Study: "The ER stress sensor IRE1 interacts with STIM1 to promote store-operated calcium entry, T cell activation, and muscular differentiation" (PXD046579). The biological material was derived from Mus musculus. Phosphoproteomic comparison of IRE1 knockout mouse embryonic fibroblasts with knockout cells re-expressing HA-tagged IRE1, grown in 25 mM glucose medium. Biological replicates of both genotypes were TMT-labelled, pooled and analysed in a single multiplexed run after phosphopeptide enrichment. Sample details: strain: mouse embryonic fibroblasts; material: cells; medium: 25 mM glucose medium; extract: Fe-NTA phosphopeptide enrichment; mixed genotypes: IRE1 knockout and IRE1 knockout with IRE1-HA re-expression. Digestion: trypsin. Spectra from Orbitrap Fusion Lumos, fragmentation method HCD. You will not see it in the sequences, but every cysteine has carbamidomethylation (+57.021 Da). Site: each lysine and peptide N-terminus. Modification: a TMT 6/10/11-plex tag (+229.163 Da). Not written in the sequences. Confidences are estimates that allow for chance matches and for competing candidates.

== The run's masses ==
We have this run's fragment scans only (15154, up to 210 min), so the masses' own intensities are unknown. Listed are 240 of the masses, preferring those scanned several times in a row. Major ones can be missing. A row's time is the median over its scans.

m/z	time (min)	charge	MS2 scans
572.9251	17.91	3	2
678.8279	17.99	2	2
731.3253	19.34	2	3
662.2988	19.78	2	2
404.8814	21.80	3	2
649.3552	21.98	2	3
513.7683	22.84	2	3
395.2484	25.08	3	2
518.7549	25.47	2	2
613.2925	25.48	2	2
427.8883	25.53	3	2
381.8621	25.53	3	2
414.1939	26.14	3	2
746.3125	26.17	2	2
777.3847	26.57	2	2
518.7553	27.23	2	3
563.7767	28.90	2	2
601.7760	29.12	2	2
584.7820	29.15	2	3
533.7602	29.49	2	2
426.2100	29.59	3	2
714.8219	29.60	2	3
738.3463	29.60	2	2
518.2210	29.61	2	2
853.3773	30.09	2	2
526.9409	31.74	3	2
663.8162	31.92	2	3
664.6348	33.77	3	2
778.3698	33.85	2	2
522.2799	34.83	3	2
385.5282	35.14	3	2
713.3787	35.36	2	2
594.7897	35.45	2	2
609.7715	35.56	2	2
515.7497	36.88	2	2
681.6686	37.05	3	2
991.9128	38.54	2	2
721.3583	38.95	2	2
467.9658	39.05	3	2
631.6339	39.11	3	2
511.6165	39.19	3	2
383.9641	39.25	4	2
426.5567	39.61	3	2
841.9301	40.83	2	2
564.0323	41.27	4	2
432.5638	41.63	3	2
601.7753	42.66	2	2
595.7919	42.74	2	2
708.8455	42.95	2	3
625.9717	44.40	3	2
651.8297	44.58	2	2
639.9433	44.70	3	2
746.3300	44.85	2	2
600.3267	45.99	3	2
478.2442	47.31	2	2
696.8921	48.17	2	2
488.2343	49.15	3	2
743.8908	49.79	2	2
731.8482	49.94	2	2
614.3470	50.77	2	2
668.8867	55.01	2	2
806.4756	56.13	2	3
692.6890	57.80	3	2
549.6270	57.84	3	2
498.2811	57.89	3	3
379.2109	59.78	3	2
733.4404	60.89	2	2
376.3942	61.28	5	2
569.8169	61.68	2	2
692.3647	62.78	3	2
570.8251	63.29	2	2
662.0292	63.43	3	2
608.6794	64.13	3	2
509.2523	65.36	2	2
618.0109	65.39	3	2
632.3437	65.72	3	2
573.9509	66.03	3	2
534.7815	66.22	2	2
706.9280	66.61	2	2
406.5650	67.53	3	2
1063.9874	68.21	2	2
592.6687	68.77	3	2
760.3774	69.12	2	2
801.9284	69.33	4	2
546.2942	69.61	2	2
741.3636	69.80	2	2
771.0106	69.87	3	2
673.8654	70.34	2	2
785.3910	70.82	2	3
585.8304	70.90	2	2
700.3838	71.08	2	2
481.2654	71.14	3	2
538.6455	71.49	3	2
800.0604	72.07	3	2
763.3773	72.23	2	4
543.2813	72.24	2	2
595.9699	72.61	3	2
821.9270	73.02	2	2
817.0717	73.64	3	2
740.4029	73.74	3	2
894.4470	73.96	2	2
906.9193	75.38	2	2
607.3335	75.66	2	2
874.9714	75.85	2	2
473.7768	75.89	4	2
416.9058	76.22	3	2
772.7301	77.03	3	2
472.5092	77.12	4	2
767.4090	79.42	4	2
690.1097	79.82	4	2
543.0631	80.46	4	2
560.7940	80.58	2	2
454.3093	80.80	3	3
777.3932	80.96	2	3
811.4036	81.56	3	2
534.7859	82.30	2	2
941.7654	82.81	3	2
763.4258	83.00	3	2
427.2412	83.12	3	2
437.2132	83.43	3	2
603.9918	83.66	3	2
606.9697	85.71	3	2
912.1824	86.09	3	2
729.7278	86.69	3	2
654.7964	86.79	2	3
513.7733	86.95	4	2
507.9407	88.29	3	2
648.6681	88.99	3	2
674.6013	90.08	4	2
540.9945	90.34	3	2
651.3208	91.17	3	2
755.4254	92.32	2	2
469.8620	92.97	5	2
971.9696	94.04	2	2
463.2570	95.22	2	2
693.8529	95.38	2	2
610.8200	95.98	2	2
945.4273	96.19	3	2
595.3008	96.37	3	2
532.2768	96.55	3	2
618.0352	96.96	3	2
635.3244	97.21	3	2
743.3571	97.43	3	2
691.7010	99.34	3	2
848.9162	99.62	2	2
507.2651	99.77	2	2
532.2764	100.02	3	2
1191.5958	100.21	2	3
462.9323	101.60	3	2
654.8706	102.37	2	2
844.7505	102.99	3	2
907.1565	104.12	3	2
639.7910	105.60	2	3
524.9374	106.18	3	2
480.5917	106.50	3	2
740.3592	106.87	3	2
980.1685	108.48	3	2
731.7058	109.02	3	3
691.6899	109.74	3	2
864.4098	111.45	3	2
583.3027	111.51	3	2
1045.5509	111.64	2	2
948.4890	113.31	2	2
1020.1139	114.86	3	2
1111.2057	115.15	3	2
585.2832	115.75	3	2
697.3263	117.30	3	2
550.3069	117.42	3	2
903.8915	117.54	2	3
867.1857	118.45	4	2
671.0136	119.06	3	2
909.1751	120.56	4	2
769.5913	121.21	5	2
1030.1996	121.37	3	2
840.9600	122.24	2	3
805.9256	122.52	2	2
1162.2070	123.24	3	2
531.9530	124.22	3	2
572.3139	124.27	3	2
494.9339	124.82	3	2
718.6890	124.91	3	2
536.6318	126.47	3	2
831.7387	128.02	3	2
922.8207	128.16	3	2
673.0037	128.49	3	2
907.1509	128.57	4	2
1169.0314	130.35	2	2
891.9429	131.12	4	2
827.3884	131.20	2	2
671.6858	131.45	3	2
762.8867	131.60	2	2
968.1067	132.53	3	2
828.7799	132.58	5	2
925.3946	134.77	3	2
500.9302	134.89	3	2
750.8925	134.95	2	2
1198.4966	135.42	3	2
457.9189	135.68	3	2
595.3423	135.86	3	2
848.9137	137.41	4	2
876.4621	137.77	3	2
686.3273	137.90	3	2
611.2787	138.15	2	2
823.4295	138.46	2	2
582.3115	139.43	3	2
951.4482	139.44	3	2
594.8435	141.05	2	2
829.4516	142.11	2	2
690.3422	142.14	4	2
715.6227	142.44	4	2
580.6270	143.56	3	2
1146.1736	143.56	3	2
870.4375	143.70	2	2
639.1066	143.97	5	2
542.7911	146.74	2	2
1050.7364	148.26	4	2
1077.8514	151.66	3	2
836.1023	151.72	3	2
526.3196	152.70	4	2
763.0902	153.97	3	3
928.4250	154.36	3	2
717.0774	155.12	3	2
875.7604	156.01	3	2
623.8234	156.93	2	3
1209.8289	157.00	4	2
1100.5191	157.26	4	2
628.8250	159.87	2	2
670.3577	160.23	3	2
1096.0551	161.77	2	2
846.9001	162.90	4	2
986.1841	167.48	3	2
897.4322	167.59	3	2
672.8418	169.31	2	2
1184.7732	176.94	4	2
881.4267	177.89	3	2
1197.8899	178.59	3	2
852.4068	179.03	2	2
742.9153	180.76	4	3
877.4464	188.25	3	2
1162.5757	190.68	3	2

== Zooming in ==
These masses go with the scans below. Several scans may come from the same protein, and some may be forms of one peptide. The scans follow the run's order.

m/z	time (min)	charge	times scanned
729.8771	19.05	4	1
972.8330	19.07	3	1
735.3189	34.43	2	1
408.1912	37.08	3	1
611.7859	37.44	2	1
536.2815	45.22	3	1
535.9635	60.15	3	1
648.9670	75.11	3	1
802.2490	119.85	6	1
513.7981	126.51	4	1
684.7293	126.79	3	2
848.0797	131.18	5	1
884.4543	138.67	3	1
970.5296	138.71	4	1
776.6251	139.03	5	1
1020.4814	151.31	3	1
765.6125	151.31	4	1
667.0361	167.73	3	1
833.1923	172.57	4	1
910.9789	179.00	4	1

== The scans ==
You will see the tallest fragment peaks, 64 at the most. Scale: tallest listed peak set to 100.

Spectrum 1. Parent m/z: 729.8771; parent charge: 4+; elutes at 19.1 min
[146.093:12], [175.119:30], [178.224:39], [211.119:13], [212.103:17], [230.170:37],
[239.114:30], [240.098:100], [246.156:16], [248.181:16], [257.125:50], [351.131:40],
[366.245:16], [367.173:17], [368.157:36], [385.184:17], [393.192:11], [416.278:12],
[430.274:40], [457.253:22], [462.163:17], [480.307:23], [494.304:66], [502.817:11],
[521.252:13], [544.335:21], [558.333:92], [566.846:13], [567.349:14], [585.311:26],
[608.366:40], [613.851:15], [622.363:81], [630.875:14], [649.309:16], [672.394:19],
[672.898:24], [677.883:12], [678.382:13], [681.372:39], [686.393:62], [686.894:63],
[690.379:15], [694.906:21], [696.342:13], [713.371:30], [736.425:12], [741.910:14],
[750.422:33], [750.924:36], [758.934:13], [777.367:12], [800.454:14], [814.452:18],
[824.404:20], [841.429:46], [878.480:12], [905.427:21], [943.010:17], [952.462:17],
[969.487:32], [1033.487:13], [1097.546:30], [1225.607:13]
Labelled peaks: 175.119 = y1; 246.156 = y2; 393.192 = y3; 521.252 = y4; 649.309 = y5; 777.367 = y6; 905.427 = y7; 1033.487 = y8; 366.245 = b3^2; 430.274 = b4^2; 494.304 = b5^2; 558.333 = b6^2; 622.363 = b7^2; 686.393 = b8^2; 750.422 = b9^2; 814.452 = b10^2; 878.480 = b11^2; 457.253 = y4-64; 585.311 = y5-64; 713.371 = y6-64; 841.429 = y7-64; 969.487 = y8-64; 1097.546 = y9-64; 1225.607 = y10-64; 613.851 = b7-17^2; 677.883 = b8-17^2; 741.910 = b9-17^2; 385.184 = internal-QQQ; 230.170 = intact tag; 678.382 = b8-17^2+i; 686.894 = b8^2+i; 750.924 = b9^2+i
Candidates, best first: {"GKSQQQQQQQQQQQQQQM(ox)AR": "99%"}
From: Nuclear receptor corepressor 2 (Ncor2, Q9WU42)

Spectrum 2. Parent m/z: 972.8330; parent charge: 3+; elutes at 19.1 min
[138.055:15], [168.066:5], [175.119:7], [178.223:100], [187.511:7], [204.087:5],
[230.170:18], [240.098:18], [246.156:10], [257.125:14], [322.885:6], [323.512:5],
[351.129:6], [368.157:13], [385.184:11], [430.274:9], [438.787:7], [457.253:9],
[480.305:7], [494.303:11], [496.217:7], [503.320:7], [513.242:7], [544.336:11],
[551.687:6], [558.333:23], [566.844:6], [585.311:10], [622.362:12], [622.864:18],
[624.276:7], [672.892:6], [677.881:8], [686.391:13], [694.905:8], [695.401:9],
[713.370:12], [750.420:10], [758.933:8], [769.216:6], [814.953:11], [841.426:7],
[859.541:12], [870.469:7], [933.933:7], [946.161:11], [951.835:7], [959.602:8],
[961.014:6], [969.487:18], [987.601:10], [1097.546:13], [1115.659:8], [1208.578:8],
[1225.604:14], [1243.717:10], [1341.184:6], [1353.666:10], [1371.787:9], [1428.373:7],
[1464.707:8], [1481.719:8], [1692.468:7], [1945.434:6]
Same neutral mass as scan 1, at another charge and at about the same time. Recurring here: scan 1's b4^2, b5^2, b6^2, b7^2, b8^2, b9^2, y1 and y2.
Labelled peaks: 175.119 = y1; 246.156 = y2; 859.541 = b4; 430.274 = b4^2; 987.601 = b5; 494.303 = b5^2; 1115.659 = b6; 558.333 = b6^2; 1243.717 = b7; 622.362 = b7^2; 1371.787 = b8; 686.391 = b8^2; 750.420 = b9^2; 457.253 = y4-64; 585.311 = y5-64; 713.370 = y6-64; 841.426 = y7-64; 969.487 = y8-64; 1097.546 = y9-64; 1225.604 = y10-64; 1353.666 = y11-64; 1481.719 = y12-64; 677.881 = b8-17^2; 959.602 = a5; 385.184 = internal-QQQ; 513.242 = internal-QQQQ; 230.170 = intact tag; 622.864 = b7^2+i
Candidates, best first: {"GKSQQQQQQQQQQQQQQM(ox)AR": "90%"}
From: Nuclear receptor corepressor 2 (Ncor2, Q9WU42)

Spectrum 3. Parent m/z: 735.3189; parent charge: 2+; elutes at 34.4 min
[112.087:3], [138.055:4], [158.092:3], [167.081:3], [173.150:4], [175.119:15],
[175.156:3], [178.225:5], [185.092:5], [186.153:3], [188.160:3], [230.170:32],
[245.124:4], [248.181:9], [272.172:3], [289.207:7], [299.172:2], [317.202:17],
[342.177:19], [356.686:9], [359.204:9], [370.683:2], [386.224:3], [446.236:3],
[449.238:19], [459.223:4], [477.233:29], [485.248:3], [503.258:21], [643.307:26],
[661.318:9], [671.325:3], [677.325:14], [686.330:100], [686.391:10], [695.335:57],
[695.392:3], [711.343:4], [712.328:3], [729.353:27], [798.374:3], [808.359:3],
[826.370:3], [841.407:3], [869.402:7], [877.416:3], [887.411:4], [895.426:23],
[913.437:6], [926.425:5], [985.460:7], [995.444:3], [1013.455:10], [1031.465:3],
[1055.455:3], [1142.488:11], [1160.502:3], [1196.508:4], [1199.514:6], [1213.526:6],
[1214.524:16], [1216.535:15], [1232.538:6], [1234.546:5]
Labelled peaks: 175.119 = y1; 359.204 = y3; 446.236 = y4; 503.258 = y5; 729.353 = y7; 317.202 = b1; 477.233 = b2; 158.092 = y1-17; 245.124 = y2-17; 342.177 = y3-17; 485.248 = y5-18; 711.343 = y7-18; 712.328 = y7-17; 798.374 = y8-98; 895.426 = y9-98; 1055.455 = y10-98; 459.223 = b2-18; 643.307 = b4-98; 869.402 = b6-98; 926.425 = b7-98; 1013.455 = b8-98; 289.207 = a1; 449.238 = a2; 686.330 = precursor-98^2; 167.081 = internal-SP-18; 185.092 = internal-SP; 112.087 = imm. R-17; 230.170 = intact tag
Candidates, best first: {"SCPS(ph)PEGSPSR": "99%"}
From: Holliday junction recognition protein (Hjurp, Q6PG16)

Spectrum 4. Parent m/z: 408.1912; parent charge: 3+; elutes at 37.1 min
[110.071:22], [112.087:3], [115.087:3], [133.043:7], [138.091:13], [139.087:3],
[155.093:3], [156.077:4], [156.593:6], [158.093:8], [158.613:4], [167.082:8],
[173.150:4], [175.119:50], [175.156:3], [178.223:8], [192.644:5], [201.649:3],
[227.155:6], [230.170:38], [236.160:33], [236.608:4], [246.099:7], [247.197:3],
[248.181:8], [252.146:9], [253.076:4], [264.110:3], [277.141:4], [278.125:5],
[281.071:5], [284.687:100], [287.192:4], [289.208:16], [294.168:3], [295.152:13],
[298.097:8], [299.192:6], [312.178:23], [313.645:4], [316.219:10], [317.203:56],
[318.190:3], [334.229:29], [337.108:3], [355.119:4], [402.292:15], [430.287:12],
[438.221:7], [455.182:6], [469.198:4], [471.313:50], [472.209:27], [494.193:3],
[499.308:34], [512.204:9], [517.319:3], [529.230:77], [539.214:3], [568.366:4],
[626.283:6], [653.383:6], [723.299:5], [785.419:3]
Labelled peaks: 175.119 = y1; 312.178 = y2; 156.593 = y2^2; 472.209 = y3; 236.608 = y3^2; 529.230 = y4; 626.283 = y5; 313.645 = y5^2; 317.203 = b1; 430.287 = b2; 158.093 = y1-17; 294.168 = y2-18; 295.152 = y2-17; 455.182 = y3-17; 512.204 = y4-17; 499.308 = b3-98; 653.383 = b5-98; 289.208 = a1; 402.292 = a2; 298.097 = internal-CH; 355.119 = internal-GCH; 110.071 = imm. H; 112.087 = imm. R-17; 133.043 = imm. C(cam); 230.170 = intact tag
Candidates, best first: {"SIS(ph)PGCHR": "99%"}
From: Holliday junction recognition protein (Hjurp, Q6PG16)

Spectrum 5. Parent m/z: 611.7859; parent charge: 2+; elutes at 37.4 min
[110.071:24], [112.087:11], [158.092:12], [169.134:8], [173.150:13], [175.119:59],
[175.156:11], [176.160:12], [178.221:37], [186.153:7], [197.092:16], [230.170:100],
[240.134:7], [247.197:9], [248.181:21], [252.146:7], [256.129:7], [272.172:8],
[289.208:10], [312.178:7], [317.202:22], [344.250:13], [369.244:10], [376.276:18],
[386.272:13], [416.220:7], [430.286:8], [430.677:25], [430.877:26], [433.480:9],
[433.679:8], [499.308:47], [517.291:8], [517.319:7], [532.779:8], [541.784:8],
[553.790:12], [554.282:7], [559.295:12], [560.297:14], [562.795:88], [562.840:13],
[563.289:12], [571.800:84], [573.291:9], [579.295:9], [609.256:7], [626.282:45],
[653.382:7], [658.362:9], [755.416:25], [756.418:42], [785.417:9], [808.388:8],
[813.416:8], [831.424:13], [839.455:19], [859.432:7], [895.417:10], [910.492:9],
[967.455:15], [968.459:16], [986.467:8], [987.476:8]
Same neutral mass as scan 4, at another charge and at about the same time. Recurring here: that scan's b1, b2, y1, y2 and y5.
Labelled peaks: 175.119 = y1; 312.178 = y2; 626.282 = y5; 317.202 = b1; 430.286 = b2; 158.092 = y1-17; 609.256 = y5-17; 808.388 = y7-98; 499.308 = b3-98; 653.382 = b5-98; 813.416 = b6-98; 289.208 = a1; 562.795 = precursor-98^2; 110.071 = imm. H; 112.087 = imm. R-17; 230.170 = intact tag
Candidates, best first: {"SIS(ph)PGCHR": "99%"}
From: Holliday junction recognition protein (Hjurp, Q6PG16)

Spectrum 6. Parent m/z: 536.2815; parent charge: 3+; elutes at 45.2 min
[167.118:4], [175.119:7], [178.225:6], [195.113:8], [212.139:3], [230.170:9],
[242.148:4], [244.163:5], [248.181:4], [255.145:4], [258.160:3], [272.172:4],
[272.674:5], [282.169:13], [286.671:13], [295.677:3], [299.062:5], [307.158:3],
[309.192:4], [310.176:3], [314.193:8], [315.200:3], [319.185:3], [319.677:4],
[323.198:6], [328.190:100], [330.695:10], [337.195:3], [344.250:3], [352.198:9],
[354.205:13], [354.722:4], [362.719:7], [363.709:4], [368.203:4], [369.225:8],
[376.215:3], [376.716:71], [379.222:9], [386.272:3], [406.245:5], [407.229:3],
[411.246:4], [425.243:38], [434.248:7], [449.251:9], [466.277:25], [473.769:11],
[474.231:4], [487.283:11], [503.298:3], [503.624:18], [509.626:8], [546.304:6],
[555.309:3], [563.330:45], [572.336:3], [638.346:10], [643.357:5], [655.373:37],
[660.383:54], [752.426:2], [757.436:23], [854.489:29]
Labelled peaks: 175.119 = y1; 272.172 = y2; 369.225 = y3; 466.277 = y4; 563.330 = y5; 282.169 = y5^2; 660.383 = y6; 330.695 = y6^2; 757.436 = y7; 379.222 = y7^2; 854.489 = y8; 386.272 = b1; 258.160 = b2^2; 572.336 = b3; 286.671 = b3^2; 474.231 = b6^2; 255.145 = y2-17; 352.198 = y3-17; 449.251 = y4-17; 546.304 = y5-17; 643.357 = y6-17; 555.309 = b3-17; 655.373 = b4-98; 328.190 = b4-98^2; 752.426 = b5-98; 376.716 = b5-98^2; 425.243 = b6-98^2; 473.769 = b7-98^2; 503.624 = precursor-98^3; 167.118 = internal-PP-28; 195.113 = internal-PP; 230.170 = intact tag
Candidates, best first: {"REGT(ph)PPPPPPPR": "99%"}
From: Nuclear receptor corepressor 2 (Ncor2, Q9WU42)

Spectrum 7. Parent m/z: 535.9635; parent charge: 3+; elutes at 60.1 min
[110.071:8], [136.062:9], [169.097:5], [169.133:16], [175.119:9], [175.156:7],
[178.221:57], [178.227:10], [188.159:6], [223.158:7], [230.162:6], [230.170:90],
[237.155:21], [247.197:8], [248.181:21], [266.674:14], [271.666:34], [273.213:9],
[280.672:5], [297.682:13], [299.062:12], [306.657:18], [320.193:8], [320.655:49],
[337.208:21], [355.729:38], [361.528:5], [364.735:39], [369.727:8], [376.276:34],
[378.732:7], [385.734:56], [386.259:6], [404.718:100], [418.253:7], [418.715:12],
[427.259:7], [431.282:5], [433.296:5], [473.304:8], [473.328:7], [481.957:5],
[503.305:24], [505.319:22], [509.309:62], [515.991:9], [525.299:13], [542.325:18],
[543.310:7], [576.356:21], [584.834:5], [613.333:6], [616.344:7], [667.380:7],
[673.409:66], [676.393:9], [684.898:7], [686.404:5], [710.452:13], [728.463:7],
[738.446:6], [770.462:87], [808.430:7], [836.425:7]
Labelled peaks: 376.276 = y1; 505.319 = y2; 576.356 = y3; 673.409 = y4; 337.208 = y4^2; 770.462 = y5; 385.734 = y5^2; 473.304 = b2; 237.155 = b2^2; 320.655 = b3^2; 836.425 = b5; 418.715 = b5^2; 542.325 = b3-98; 271.666 = b3-98^2; 320.193 = b4-98^2; 738.446 = b5-98; 369.727 = b5-98^2; 418.253 = b6-98^2; 808.430 = a5; 503.305 = precursor-98^3; 169.097 = internal-PA; 230.170 = intact tag
Candidates, best first: {"SRS(ph)PVPPAEK": "99%"}
From: Nuclear receptor corepressor 2 (Ncor2, Q9WU42)

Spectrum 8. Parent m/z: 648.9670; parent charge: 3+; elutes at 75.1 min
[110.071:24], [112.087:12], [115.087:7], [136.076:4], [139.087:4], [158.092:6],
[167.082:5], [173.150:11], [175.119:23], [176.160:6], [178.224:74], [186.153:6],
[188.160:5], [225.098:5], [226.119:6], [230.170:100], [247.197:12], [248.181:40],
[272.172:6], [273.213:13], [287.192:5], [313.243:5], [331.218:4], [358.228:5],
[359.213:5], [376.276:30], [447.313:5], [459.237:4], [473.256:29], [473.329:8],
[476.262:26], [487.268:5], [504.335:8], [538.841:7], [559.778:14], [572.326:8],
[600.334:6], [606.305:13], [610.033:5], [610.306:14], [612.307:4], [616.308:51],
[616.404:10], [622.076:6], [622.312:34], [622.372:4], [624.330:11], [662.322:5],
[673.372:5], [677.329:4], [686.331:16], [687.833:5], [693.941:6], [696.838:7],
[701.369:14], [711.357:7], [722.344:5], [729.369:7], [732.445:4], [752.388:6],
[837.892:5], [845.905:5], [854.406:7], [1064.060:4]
Labelled peaks: 175.119 = y1; 476.262 = y4; 358.228 = b1; 473.256 = b2; 572.326 = b3; 701.369 = b4; 559.778 = b7^2; 158.092 = y1-17; 459.237 = y4-17; 729.369 = y7-98; 687.833 = y12-98^2; 686.331 = b10-98^2; 673.372 = a4; 616.308 = precursor-98^3; 112.087 = imm. R-17; 230.170 = intact tag
Candidates, best first: {"QDVETCRPSS(ph)PFGR": "85%", "QDVETCRPS(ph)SPFGR": "15%"}
From: Holliday junction recognition protein (Hjurp, Q6PG16)

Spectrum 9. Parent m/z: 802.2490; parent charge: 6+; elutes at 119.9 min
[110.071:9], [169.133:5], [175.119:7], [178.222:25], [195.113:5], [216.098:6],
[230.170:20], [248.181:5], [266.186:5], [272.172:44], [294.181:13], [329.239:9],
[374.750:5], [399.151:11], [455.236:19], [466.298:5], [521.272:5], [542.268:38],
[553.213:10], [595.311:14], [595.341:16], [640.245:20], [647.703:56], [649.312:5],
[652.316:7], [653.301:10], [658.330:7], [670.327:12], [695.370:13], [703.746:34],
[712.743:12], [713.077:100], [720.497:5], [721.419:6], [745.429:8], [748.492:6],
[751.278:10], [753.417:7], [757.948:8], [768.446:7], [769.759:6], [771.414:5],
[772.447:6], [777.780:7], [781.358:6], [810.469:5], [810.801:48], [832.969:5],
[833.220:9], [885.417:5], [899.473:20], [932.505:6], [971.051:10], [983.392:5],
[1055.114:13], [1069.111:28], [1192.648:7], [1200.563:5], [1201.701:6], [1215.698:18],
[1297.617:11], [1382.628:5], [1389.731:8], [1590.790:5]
Labelled peaks: 175.119 = y1; 272.172 = y2; 553.213 = y5; 640.245 = y6; 983.392 = y9; 329.239 = b1; 466.298 = b2; 595.341 = b3; 595.311 = b8^2; 1389.731 = b10; 695.370 = b10^2; 971.051 = b13^2; 647.703 = b13^3; 1069.111 = b15^2; 713.077 = b15^3; 745.429 = b16^3; 777.780 = b17^3; 1215.698 = b18^2; 810.801 = b18^3; 455.236 = y5-98; 542.268 = y6-98; 670.327 = y7-98; 751.278 = y7-17; 885.417 = y9-98; 1382.628 = y14-98; 195.113 = internal-PP; 216.098 = internal-SQ; 294.181 = internal-VPP; 399.151 = internal-PEGD; 521.272 = internal-PPPTQ; 658.330 = internal-PPPTQH; 748.492 = internal-PPKPV; 110.071 = imm. H; 230.170 = intact tag
Candidates, best first: {"VHEPPREDTVPPKPVPPVPPPTQHLQPEGDVSQQSGGS(ph)PR": "90%"}
From: Nuclear receptor corepressor 2 (Ncor2, Q9WU42)

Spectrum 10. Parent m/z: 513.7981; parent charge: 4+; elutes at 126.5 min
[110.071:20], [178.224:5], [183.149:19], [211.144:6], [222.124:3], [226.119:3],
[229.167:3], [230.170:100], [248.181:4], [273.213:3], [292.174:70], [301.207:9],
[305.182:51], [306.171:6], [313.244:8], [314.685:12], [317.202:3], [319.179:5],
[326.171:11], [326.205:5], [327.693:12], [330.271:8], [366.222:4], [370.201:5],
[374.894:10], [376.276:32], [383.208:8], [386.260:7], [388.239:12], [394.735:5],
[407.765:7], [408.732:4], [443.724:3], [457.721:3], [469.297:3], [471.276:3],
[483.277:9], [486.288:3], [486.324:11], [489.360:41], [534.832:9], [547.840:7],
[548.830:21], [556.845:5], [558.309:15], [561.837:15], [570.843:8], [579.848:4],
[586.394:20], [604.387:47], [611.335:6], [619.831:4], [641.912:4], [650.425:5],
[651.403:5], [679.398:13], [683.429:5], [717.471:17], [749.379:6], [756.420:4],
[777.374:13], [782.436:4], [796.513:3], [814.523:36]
Labelled peaks: 376.276 = y1; 489.360 = y2; 604.387 = y3; 717.471 = y4; 814.523 = y5; 407.765 = y5^2; 586.394 = y6^2; 650.425 = y7^2; 301.207 = b1; 388.239 = b2; 619.831 = b7^2; 796.513 = y5-18; 641.912 = y7-17^2; 471.276 = b3-18; 558.309 = b4-98; 570.843 = b7-98^2; 273.213 = a1; 326.171 = internal-PLD; 683.429 = internal-KPLD; 230.170 = intact tag
Candidates, best first: {"ASTS(ph)PQKPLDLK": "85%", "AST(ph)SPQKPLDLK": "15%"}
From: Nuclear receptor corepressor 2 (Ncor2, Q9WU42)

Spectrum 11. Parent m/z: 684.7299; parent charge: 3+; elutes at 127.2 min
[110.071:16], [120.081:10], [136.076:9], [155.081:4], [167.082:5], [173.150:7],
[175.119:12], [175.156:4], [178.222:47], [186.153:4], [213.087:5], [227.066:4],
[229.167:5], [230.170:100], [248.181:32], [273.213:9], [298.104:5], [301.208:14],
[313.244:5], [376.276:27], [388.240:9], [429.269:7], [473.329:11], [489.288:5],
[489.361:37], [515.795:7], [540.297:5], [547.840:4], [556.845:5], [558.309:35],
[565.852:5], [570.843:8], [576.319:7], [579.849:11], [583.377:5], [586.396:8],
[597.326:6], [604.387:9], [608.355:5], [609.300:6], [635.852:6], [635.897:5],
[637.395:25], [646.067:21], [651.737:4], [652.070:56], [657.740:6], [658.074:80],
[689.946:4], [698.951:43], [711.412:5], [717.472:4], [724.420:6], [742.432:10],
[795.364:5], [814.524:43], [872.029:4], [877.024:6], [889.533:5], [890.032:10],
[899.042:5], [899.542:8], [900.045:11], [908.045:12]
The same neutral mass as scan 10, in a different charge state. The peaks in common include that scan's b1, b2, y1, y2, y3, y4, y5 and y6^2.
Labelled peaks: 376.276 = y1; 489.361 = y2; 604.387 = y3; 717.472 = y4; 814.524 = y5; 586.396 = y6^2; 698.951 = y8^2; 301.208 = b1; 388.240 = b2; 489.288 = b3; 689.946 = y8-18^2; 558.309 = b4-98; 570.843 = b7-98^2; 273.213 = a1; 652.070 = precursor-98^3; 583.377 = internal-PQK; 230.170 = intact tag
Candidates, best first: {"ASTS(ph)PQKPLDLK": "98%"}
From: Nuclear receptor corepressor 2 (Ncor2, Q9WU42)

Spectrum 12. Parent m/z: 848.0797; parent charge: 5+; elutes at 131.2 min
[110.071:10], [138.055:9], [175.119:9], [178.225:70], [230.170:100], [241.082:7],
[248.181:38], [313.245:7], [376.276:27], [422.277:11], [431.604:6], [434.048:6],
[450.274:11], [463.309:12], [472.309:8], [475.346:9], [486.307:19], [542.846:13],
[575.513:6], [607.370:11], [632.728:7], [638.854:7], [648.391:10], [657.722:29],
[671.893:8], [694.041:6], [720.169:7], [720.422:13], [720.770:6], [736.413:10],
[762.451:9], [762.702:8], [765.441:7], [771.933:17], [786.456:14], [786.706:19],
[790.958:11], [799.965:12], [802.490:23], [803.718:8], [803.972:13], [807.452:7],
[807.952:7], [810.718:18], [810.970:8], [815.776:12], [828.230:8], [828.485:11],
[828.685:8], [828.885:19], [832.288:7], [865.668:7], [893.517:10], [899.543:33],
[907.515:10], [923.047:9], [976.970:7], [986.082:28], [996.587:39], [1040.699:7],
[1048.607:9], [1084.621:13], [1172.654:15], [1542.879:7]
Labelled peaks: 376.276 = y1; 463.309 = y2; 802.490 = y5; 899.543 = y6; 450.274 = y6^2; 996.587 = y7; 422.277 = b3^2; 486.307 = b4^2; 542.846 = b5^2; 607.370 = b6^2; 671.893 = b7^2; 736.413 = b8^2; 771.933 = b9^2; 807.452 = b10^2; 986.082 = b11^2; 657.722 = b11^3; 765.441 = b14^3; 923.047 = y13-98^2; 1084.621 = y16-98^2; 828.485 = precursor-98^5; 907.515 = internal-PPEPEK; 230.170 = intact tag; 807.952 = b10^2+i; 828.685 = precursor-98^5+i; 828.885 = precursor-98^5+2i
Candidates, best first: {"KQQQLEEEAAKPPEPEKPVS(ph)PPPIESK": "99%"}
From: Nuclear receptor corepressor 2 (Ncor2, Q9WU42)

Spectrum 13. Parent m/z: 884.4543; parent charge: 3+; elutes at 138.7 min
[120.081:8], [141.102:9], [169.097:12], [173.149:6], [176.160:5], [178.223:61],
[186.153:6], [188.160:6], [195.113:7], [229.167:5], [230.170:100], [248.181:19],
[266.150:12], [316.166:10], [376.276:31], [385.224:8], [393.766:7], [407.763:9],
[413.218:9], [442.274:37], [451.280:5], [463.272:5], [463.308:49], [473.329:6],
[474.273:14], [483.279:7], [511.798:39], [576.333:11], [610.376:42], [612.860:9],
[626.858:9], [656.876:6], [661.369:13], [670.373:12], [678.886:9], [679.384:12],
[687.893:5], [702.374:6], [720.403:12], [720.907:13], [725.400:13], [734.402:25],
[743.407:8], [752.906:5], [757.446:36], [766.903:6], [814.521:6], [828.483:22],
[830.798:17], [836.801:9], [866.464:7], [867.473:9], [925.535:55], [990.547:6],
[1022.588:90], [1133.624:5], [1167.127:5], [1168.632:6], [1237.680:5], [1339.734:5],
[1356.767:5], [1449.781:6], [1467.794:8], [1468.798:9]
Labelled peaks: 376.276 = y1; 463.308 = y2; 610.376 = y3; 757.446 = y4; 828.483 = y5; 925.535 = y6; 463.272 = y6^2; 1022.588 = y7; 511.798 = y7^2; 1237.680 = y9; 1133.624 = y8-17; 814.521 = b4-64; 474.273 = b5-98^2; 702.374 = b10-98^2; 141.102 = internal-PA-28; 169.097 = internal-PA; 195.113 = internal-PP; 266.150 = internal-PPA; 316.166 = internal-PAF; 413.218 = internal-PPAF; 120.081 = imm. F; 230.170 = intact tag
Candidates, best first: {"M(ox)GSKS(ph)PGNTSQPPAFFSK": "80%", "M(ox)GS(ph)KSPGNTSQPPAFFSK": "15%"}
From: Nuclear receptor corepressor 2 (Ncor2, Q9WU42)

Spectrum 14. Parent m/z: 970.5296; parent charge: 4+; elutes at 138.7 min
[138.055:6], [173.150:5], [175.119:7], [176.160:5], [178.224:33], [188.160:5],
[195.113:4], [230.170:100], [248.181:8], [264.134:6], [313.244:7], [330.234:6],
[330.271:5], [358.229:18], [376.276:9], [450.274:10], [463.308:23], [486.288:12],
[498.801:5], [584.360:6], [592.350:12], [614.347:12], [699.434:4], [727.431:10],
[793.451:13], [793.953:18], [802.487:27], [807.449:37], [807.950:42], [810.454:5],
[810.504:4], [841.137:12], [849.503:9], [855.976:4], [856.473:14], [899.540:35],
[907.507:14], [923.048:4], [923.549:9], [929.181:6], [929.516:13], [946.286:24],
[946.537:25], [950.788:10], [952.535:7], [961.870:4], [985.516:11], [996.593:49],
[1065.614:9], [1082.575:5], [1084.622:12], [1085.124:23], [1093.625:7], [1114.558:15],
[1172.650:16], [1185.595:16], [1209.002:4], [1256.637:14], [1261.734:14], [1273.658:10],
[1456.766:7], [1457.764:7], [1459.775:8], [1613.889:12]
Compared with scan 12, this peptide measures about 357.27 Da lighter. Shared peaks include that scan's y1, y2, y5, y6, y6^2 and y7. Shifted by that mass, divided by the ion's charge: that scan's b11^2 to 807.449 (b10^2 here).
Labelled peaks: 376.276 = y1; 463.308 = y2; 592.350 = y3; 802.487 = y5; 899.540 = y6; 450.274 = y6^2; 996.593 = y7; 498.801 = y7^2; 358.229 = b1; 486.288 = b2; 614.347 = b3; 727.431 = b4; 856.473 = b5; 985.516 = b6; 1114.558 = b7; 1185.595 = b8; 1256.637 = b9; 1613.889 = b10; 807.449 = b10^2; 855.976 = b11^2; 1065.614 = y8-98; 1261.734 = y10-98; 923.048 = y13-98^2; 1084.622 = y16-98^2; 330.234 = a1; 699.434 = a4; 195.113 = internal-PP; 584.360 = internal-PEK; 810.454 = internal-PEPEK; 907.507 = internal-PPEPEK; 230.170 = intact tag; 807.950 = b10^2+i; 923.549 = y13-98^2+i; 1085.124 = y16-98^2+i
Candidates, best first: {"QQQLEEEAAKPPEPEKPVS(ph)PPPIESK": "99%"}
From: Nuclear receptor corepressor 2 (Ncor2, Q9WU42)

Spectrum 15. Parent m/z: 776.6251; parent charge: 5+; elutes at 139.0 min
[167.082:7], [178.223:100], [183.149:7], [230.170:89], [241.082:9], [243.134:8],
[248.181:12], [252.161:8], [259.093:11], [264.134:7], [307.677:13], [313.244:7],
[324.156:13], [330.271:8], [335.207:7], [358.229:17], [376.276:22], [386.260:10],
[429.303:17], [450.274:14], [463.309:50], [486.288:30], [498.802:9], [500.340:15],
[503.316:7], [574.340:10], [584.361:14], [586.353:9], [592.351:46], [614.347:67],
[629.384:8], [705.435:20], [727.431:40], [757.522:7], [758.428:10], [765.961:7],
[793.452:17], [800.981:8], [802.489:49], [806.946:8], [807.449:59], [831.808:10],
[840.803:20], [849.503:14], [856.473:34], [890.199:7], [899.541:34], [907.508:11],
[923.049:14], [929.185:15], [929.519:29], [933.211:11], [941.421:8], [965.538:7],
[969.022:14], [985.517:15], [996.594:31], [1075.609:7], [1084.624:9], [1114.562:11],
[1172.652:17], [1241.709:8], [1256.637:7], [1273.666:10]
Same neutral mass as scan 14, in a different charge state and at about the same time. Shared peaks include scan 14's y1, y2, y3, y5, y6, y6^2, y7 and y7^2.
Labelled peaks: 376.276 = y1; 463.309 = y2; 592.351 = y3; 705.435 = y4; 802.489 = y5; 899.541 = y6; 450.274 = y6^2; 996.594 = y7; 498.802 = y7^2; 965.538 = y20^3; 358.229 = b1; 486.288 = b2; 614.347 = b3; 727.431 = b4; 856.473 = b5; 985.517 = b6; 1114.562 = b7; 1256.637 = b9; 807.449 = b10^2; 969.022 = b13^2; 840.803 = b16^3; 574.340 = y3-18; 923.049 = y13-98^2; 1084.624 = y16-98^2; 586.353 = a3; 241.082 = internal-EE-18; 243.134 = internal-LE; 259.093 = internal-EE; 324.156 = internal-PPE; 429.303 = internal-AK; 500.340 = internal-AAK; 584.361 = internal-PEK; 629.384 = internal-EAAK; 907.508 = internal-PPEPEK; 230.170 = intact tag
Candidates, best first: {"QQQLEEEAAKPPEPEKPVS(ph)PPPIESK": "99%"}
From: Nuclear receptor corepressor 2 (Ncor2, Q9WU42)

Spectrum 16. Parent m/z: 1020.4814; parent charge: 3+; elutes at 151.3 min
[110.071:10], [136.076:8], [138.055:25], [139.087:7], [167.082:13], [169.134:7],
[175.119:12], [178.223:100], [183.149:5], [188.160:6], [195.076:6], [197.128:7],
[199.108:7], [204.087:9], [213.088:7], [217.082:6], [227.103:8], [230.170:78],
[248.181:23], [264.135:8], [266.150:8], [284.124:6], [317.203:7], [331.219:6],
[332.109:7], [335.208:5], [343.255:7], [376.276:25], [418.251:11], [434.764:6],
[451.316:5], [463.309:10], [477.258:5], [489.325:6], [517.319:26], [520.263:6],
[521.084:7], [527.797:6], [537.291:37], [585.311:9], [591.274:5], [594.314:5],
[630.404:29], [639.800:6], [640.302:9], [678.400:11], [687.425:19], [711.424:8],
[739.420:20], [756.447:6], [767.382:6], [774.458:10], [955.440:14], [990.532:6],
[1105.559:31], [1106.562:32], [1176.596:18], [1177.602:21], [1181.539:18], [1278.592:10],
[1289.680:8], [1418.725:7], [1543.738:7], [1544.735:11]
Labelled peaks: 175.119 = y1; 537.291 = y5; 767.382 = y7; 955.440 = y9; 1181.539 = y11; 591.274 = y11^2; 1278.592 = y12; 639.800 = y12^2; 331.219 = b1; 418.251 = b2; 517.319 = b3; 630.404 = b4; 687.425 = b5; 774.458 = b6; 990.532 = b8; 1105.559 = b9; 1176.596 = b10; 1289.680 = b11; 1418.725 = b12; 520.263 = y5-17; 1543.738 = y15-98; 756.447 = b6-18; 489.325 = a3; 284.124 = internal-PEG; 332.109 = internal-SED; 110.071 = imm. H; 230.170 = intact tag; 640.302 = y12^2+i; 1106.562 = b9+i; 1177.602 = b10+i; 1544.735 = y15-98+i
Candidates, best first: {"TSVLGSSEDAIEPVS(ph)PPEGMTEPGHAR": "99%"}
From: Nuclear receptor corepressor 2 (Ncor2, Q9WU42)

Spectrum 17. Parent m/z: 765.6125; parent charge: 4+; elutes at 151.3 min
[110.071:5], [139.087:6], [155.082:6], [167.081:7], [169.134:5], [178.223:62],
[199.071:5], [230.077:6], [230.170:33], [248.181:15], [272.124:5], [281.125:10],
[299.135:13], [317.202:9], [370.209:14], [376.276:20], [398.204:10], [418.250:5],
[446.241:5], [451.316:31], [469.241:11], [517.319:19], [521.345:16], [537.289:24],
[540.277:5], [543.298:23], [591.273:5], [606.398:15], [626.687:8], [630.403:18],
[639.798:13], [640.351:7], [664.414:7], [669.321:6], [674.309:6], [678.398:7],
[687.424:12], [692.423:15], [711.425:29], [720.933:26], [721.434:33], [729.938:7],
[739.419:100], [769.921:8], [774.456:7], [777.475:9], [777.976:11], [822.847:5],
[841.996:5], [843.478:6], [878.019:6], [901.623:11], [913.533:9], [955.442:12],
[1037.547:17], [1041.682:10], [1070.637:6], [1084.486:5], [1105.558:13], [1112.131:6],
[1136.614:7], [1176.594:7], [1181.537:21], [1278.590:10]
The same neutral mass as scan 16, in a different charge state and at about the same time. The peaks in common include that scan's b9, b10, y5, y9, y11, y11^2, y12 and y12^2.
Labelled peaks: 537.289 = y5; 955.442 = y9; 1084.486 = y10; 1181.537 = y11; 591.273 = y11^2; 1278.590 = y12; 639.798 = y12^2; 418.250 = b2; 517.319 = b3; 630.403 = b4; 687.424 = b5; 774.456 = b6; 1105.558 = b9; 1176.594 = b10; 674.309 = y13-98^2; 843.478 = b7-18; 110.071 = imm. H; 230.170 = intact tag
Candidates, best first: {"TSVLGSSEDAIEPVS(ph)PPEGMTEPGHAR": "99%"}
From: Nuclear receptor corepressor 2 (Ncor2, Q9WU42)

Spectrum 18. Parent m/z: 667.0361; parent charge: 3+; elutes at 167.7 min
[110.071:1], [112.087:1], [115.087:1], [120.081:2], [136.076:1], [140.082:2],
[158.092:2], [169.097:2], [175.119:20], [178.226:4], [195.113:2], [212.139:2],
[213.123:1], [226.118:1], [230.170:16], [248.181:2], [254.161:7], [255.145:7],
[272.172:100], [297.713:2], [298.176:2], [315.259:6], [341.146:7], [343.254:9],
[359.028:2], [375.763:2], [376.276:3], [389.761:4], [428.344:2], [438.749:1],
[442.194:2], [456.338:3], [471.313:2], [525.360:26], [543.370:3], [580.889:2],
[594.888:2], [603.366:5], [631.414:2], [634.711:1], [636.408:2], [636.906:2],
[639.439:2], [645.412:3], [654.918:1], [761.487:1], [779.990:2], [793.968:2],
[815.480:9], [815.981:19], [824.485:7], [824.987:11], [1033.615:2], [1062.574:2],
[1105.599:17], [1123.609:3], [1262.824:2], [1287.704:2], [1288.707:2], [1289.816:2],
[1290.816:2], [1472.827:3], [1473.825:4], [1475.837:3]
Labelled peaks: 175.119 = y1; 272.172 = y2; 1123.609 = y11; 343.254 = b1; 456.338 = b2; 438.749 = b5^2; 158.092 = y1-17; 254.161 = y2-18; 255.145 = y2-17; 1105.599 = y11-18; 525.360 = b3-98; 389.761 = b5-98^2; 594.888 = b9-98^2; 1289.816 = b10-98; 645.412 = b10-98^2; 815.480 = b14-98^2; 315.259 = a1; 428.344 = a2; 169.097 = internal-PA; 226.118 = internal-PAG; 298.176 = internal-PSL; 341.146 = internal-PAGD; 112.087 = imm. R-17; 230.170 = intact tag; 1290.816 = b10-98+i
Candidates, best first: {"LLS(ph)PRPSLLTPAGDPR": "98%"}
From: Nuclear receptor corepressor 2 (Ncor2, Q9WU42)

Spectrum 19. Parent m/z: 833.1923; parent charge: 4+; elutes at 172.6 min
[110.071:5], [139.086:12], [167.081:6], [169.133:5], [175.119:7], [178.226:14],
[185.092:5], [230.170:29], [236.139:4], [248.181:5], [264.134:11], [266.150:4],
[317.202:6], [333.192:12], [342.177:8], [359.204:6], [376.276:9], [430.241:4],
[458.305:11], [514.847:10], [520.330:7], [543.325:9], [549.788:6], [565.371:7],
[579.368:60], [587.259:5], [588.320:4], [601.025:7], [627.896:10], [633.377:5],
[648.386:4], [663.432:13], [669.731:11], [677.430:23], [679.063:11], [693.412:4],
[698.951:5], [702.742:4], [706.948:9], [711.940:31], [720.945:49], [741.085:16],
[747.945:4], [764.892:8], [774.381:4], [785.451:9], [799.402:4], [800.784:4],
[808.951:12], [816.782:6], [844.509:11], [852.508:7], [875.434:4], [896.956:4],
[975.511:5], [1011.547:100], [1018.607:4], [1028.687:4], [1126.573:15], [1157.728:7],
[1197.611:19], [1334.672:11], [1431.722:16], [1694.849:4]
Labelled peaks: 175.119 = y1; 359.204 = y3; 430.241 = y4; 543.325 = y5; 785.451 = y7; 1011.547 = y9; 1126.573 = y10; 1197.611 = y11; 1334.672 = y12; 1431.722 = y13; 764.892 = y14^2; 317.202 = b1; 458.305 = b5^2; 1028.687 = b6; 514.847 = b6^2; 1157.728 = b7; 579.368 = b7^2; 627.896 = b8^2; 677.430 = b9^2; 720.945 = b10^2; 342.177 = y3-17; 799.402 = y15-98^2; 1694.849 = y16-98; 711.940 = b10-18^2; 852.508 = b13-98^2; 167.081 = internal-SP-18; 185.092 = internal-SP; 110.071 = imm. H; 230.170 = intact tag
Candidates, best first: {"SLAGKLEPVSPPS(ph)PPHADPELELAPSR": "95%"}
From: Nuclear receptor corepressor 2 (Ncor2, Q9WU42)

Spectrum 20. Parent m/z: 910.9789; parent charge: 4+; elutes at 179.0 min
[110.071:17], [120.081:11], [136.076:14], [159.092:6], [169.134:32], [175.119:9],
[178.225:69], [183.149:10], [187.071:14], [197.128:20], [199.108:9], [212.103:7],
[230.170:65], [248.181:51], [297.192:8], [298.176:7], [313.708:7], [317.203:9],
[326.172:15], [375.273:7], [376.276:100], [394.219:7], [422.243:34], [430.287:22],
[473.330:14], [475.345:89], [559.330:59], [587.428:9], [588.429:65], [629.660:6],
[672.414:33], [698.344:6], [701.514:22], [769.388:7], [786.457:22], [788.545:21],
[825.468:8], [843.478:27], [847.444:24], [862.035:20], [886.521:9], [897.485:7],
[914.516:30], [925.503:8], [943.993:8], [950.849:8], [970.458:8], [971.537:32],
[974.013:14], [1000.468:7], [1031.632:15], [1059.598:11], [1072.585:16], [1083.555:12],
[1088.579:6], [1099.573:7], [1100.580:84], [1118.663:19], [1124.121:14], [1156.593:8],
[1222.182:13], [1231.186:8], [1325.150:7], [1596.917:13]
Labelled peaks: 376.276 = y1; 475.345 = y2; 588.429 = y3; 701.514 = y4; 788.545 = y5; 1031.632 = y8; 1118.663 = y9; 1596.917 = y15; 317.203 = b1; 430.287 = b2; 559.330 = b3; 672.414 = b4; 786.457 = b5; 843.478 = b6; 914.516 = b7; 971.537 = b8; 1100.580 = b9; 1059.598 = y21-98^2; 1124.121 = y22-98^2; 1222.182 = y24-98^2; 825.468 = b6-18; 897.485 = b7-17; 1083.555 = b9-17; 974.013 = b18-98^2; 1099.573 = b21-98^2; 1156.593 = b23-98^2; 1325.150 = b26-18^2; 886.521 = a7; 1072.585 = a9; 169.134 = internal-PV-28; 187.071 = internal-GE; 197.128 = internal-PV; 212.103 = internal-GPG; 326.172 = internal-EPV; 230.170 = intact tag
Candidates, best first: {"SLELNGAGEPVEGAPRAS(ph)PGPGGLSGGESLLVK": "99%"}
From: Striatin-4 (Strn4, P58404)

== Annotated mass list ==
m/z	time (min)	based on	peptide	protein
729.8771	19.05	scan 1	GKSQQQQQQQQQQQQQQM(ox)AR	Ncor2
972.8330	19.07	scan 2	GKSQQQQQQQQQQQQQQM(ox)AR	Ncor2
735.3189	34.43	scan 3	SCPS(ph)PEGSPSR	Hjurp
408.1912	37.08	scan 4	SIS(ph)PGCHR	Hjurp
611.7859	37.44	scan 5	SIS(ph)PGCHR	Hjurp
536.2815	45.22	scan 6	REGT(ph)PPPPPPPR	Ncor2
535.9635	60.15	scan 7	SRS(ph)PVPPAEK	Ncor2
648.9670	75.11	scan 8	QDVETCRPSS(ph)PFGR (site uncertain)	Hjurp
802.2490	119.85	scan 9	VHEPPREDTVPPKPVPPVPPPTQHLQPEGDVSQQSGGS(ph)PR	Ncor2
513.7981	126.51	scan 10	ASTS(ph)PQKPLDLK (site uncertain)	Ncor2
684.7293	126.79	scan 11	ASTS(ph)PQKPLDLK	Ncor2
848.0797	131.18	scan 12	KQQQLEEEAAKPPEPEKPVS(ph)PPPIESK	Ncor2
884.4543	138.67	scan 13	M(ox)GSKS(ph)PGNTSQPPAFFSK (site uncertain)	Ncor2
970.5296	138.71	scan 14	QQQLEEEAAKPPEPEKPVS(ph)PPPIESK	Ncor2
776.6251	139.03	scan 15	QQQLEEEAAKPPEPEKPVS(ph)PPPIESK	Ncor2
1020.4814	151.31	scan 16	TSVLGSSEDAIEPVS(ph)PPEGMTEPGHAR	Ncor2
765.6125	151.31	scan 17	TSVLGSSEDAIEPVS(ph)PPEGMTEPGHAR	Ncor2
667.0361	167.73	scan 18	LLS(ph)PRPSLLTPAGDPR	Ncor2
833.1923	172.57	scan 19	SLAGKLEPVSPPS(ph)PPHADPELELAPSR	Ncor2
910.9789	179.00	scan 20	SLELNGAGEPVEGAPRAS(ph)PGPGGLSGGESLLVK	Strn4

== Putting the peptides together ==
- Scans 1, 2, 6, 7, 9, 10, 11, 12, 13, 14, 15, 16, 17, 18 and 19: 11 peptides of Nuclear receptor corepressor 2 (Ncor2, Q9WU42). These scans cover residues 140-166, 196-222, 491-510, 936-963, 979-1018, 1021-1030, 1347-1358, 2167-2193 and 2211-2228 of its 2472 residues.
- Scans 3, 4, 5 and 8: 3 peptides of Holliday junction recognition protein (Hjurp, Q6PG16). These scans cover residues 454-467, 496-506 and 611-618 of its 667 residues.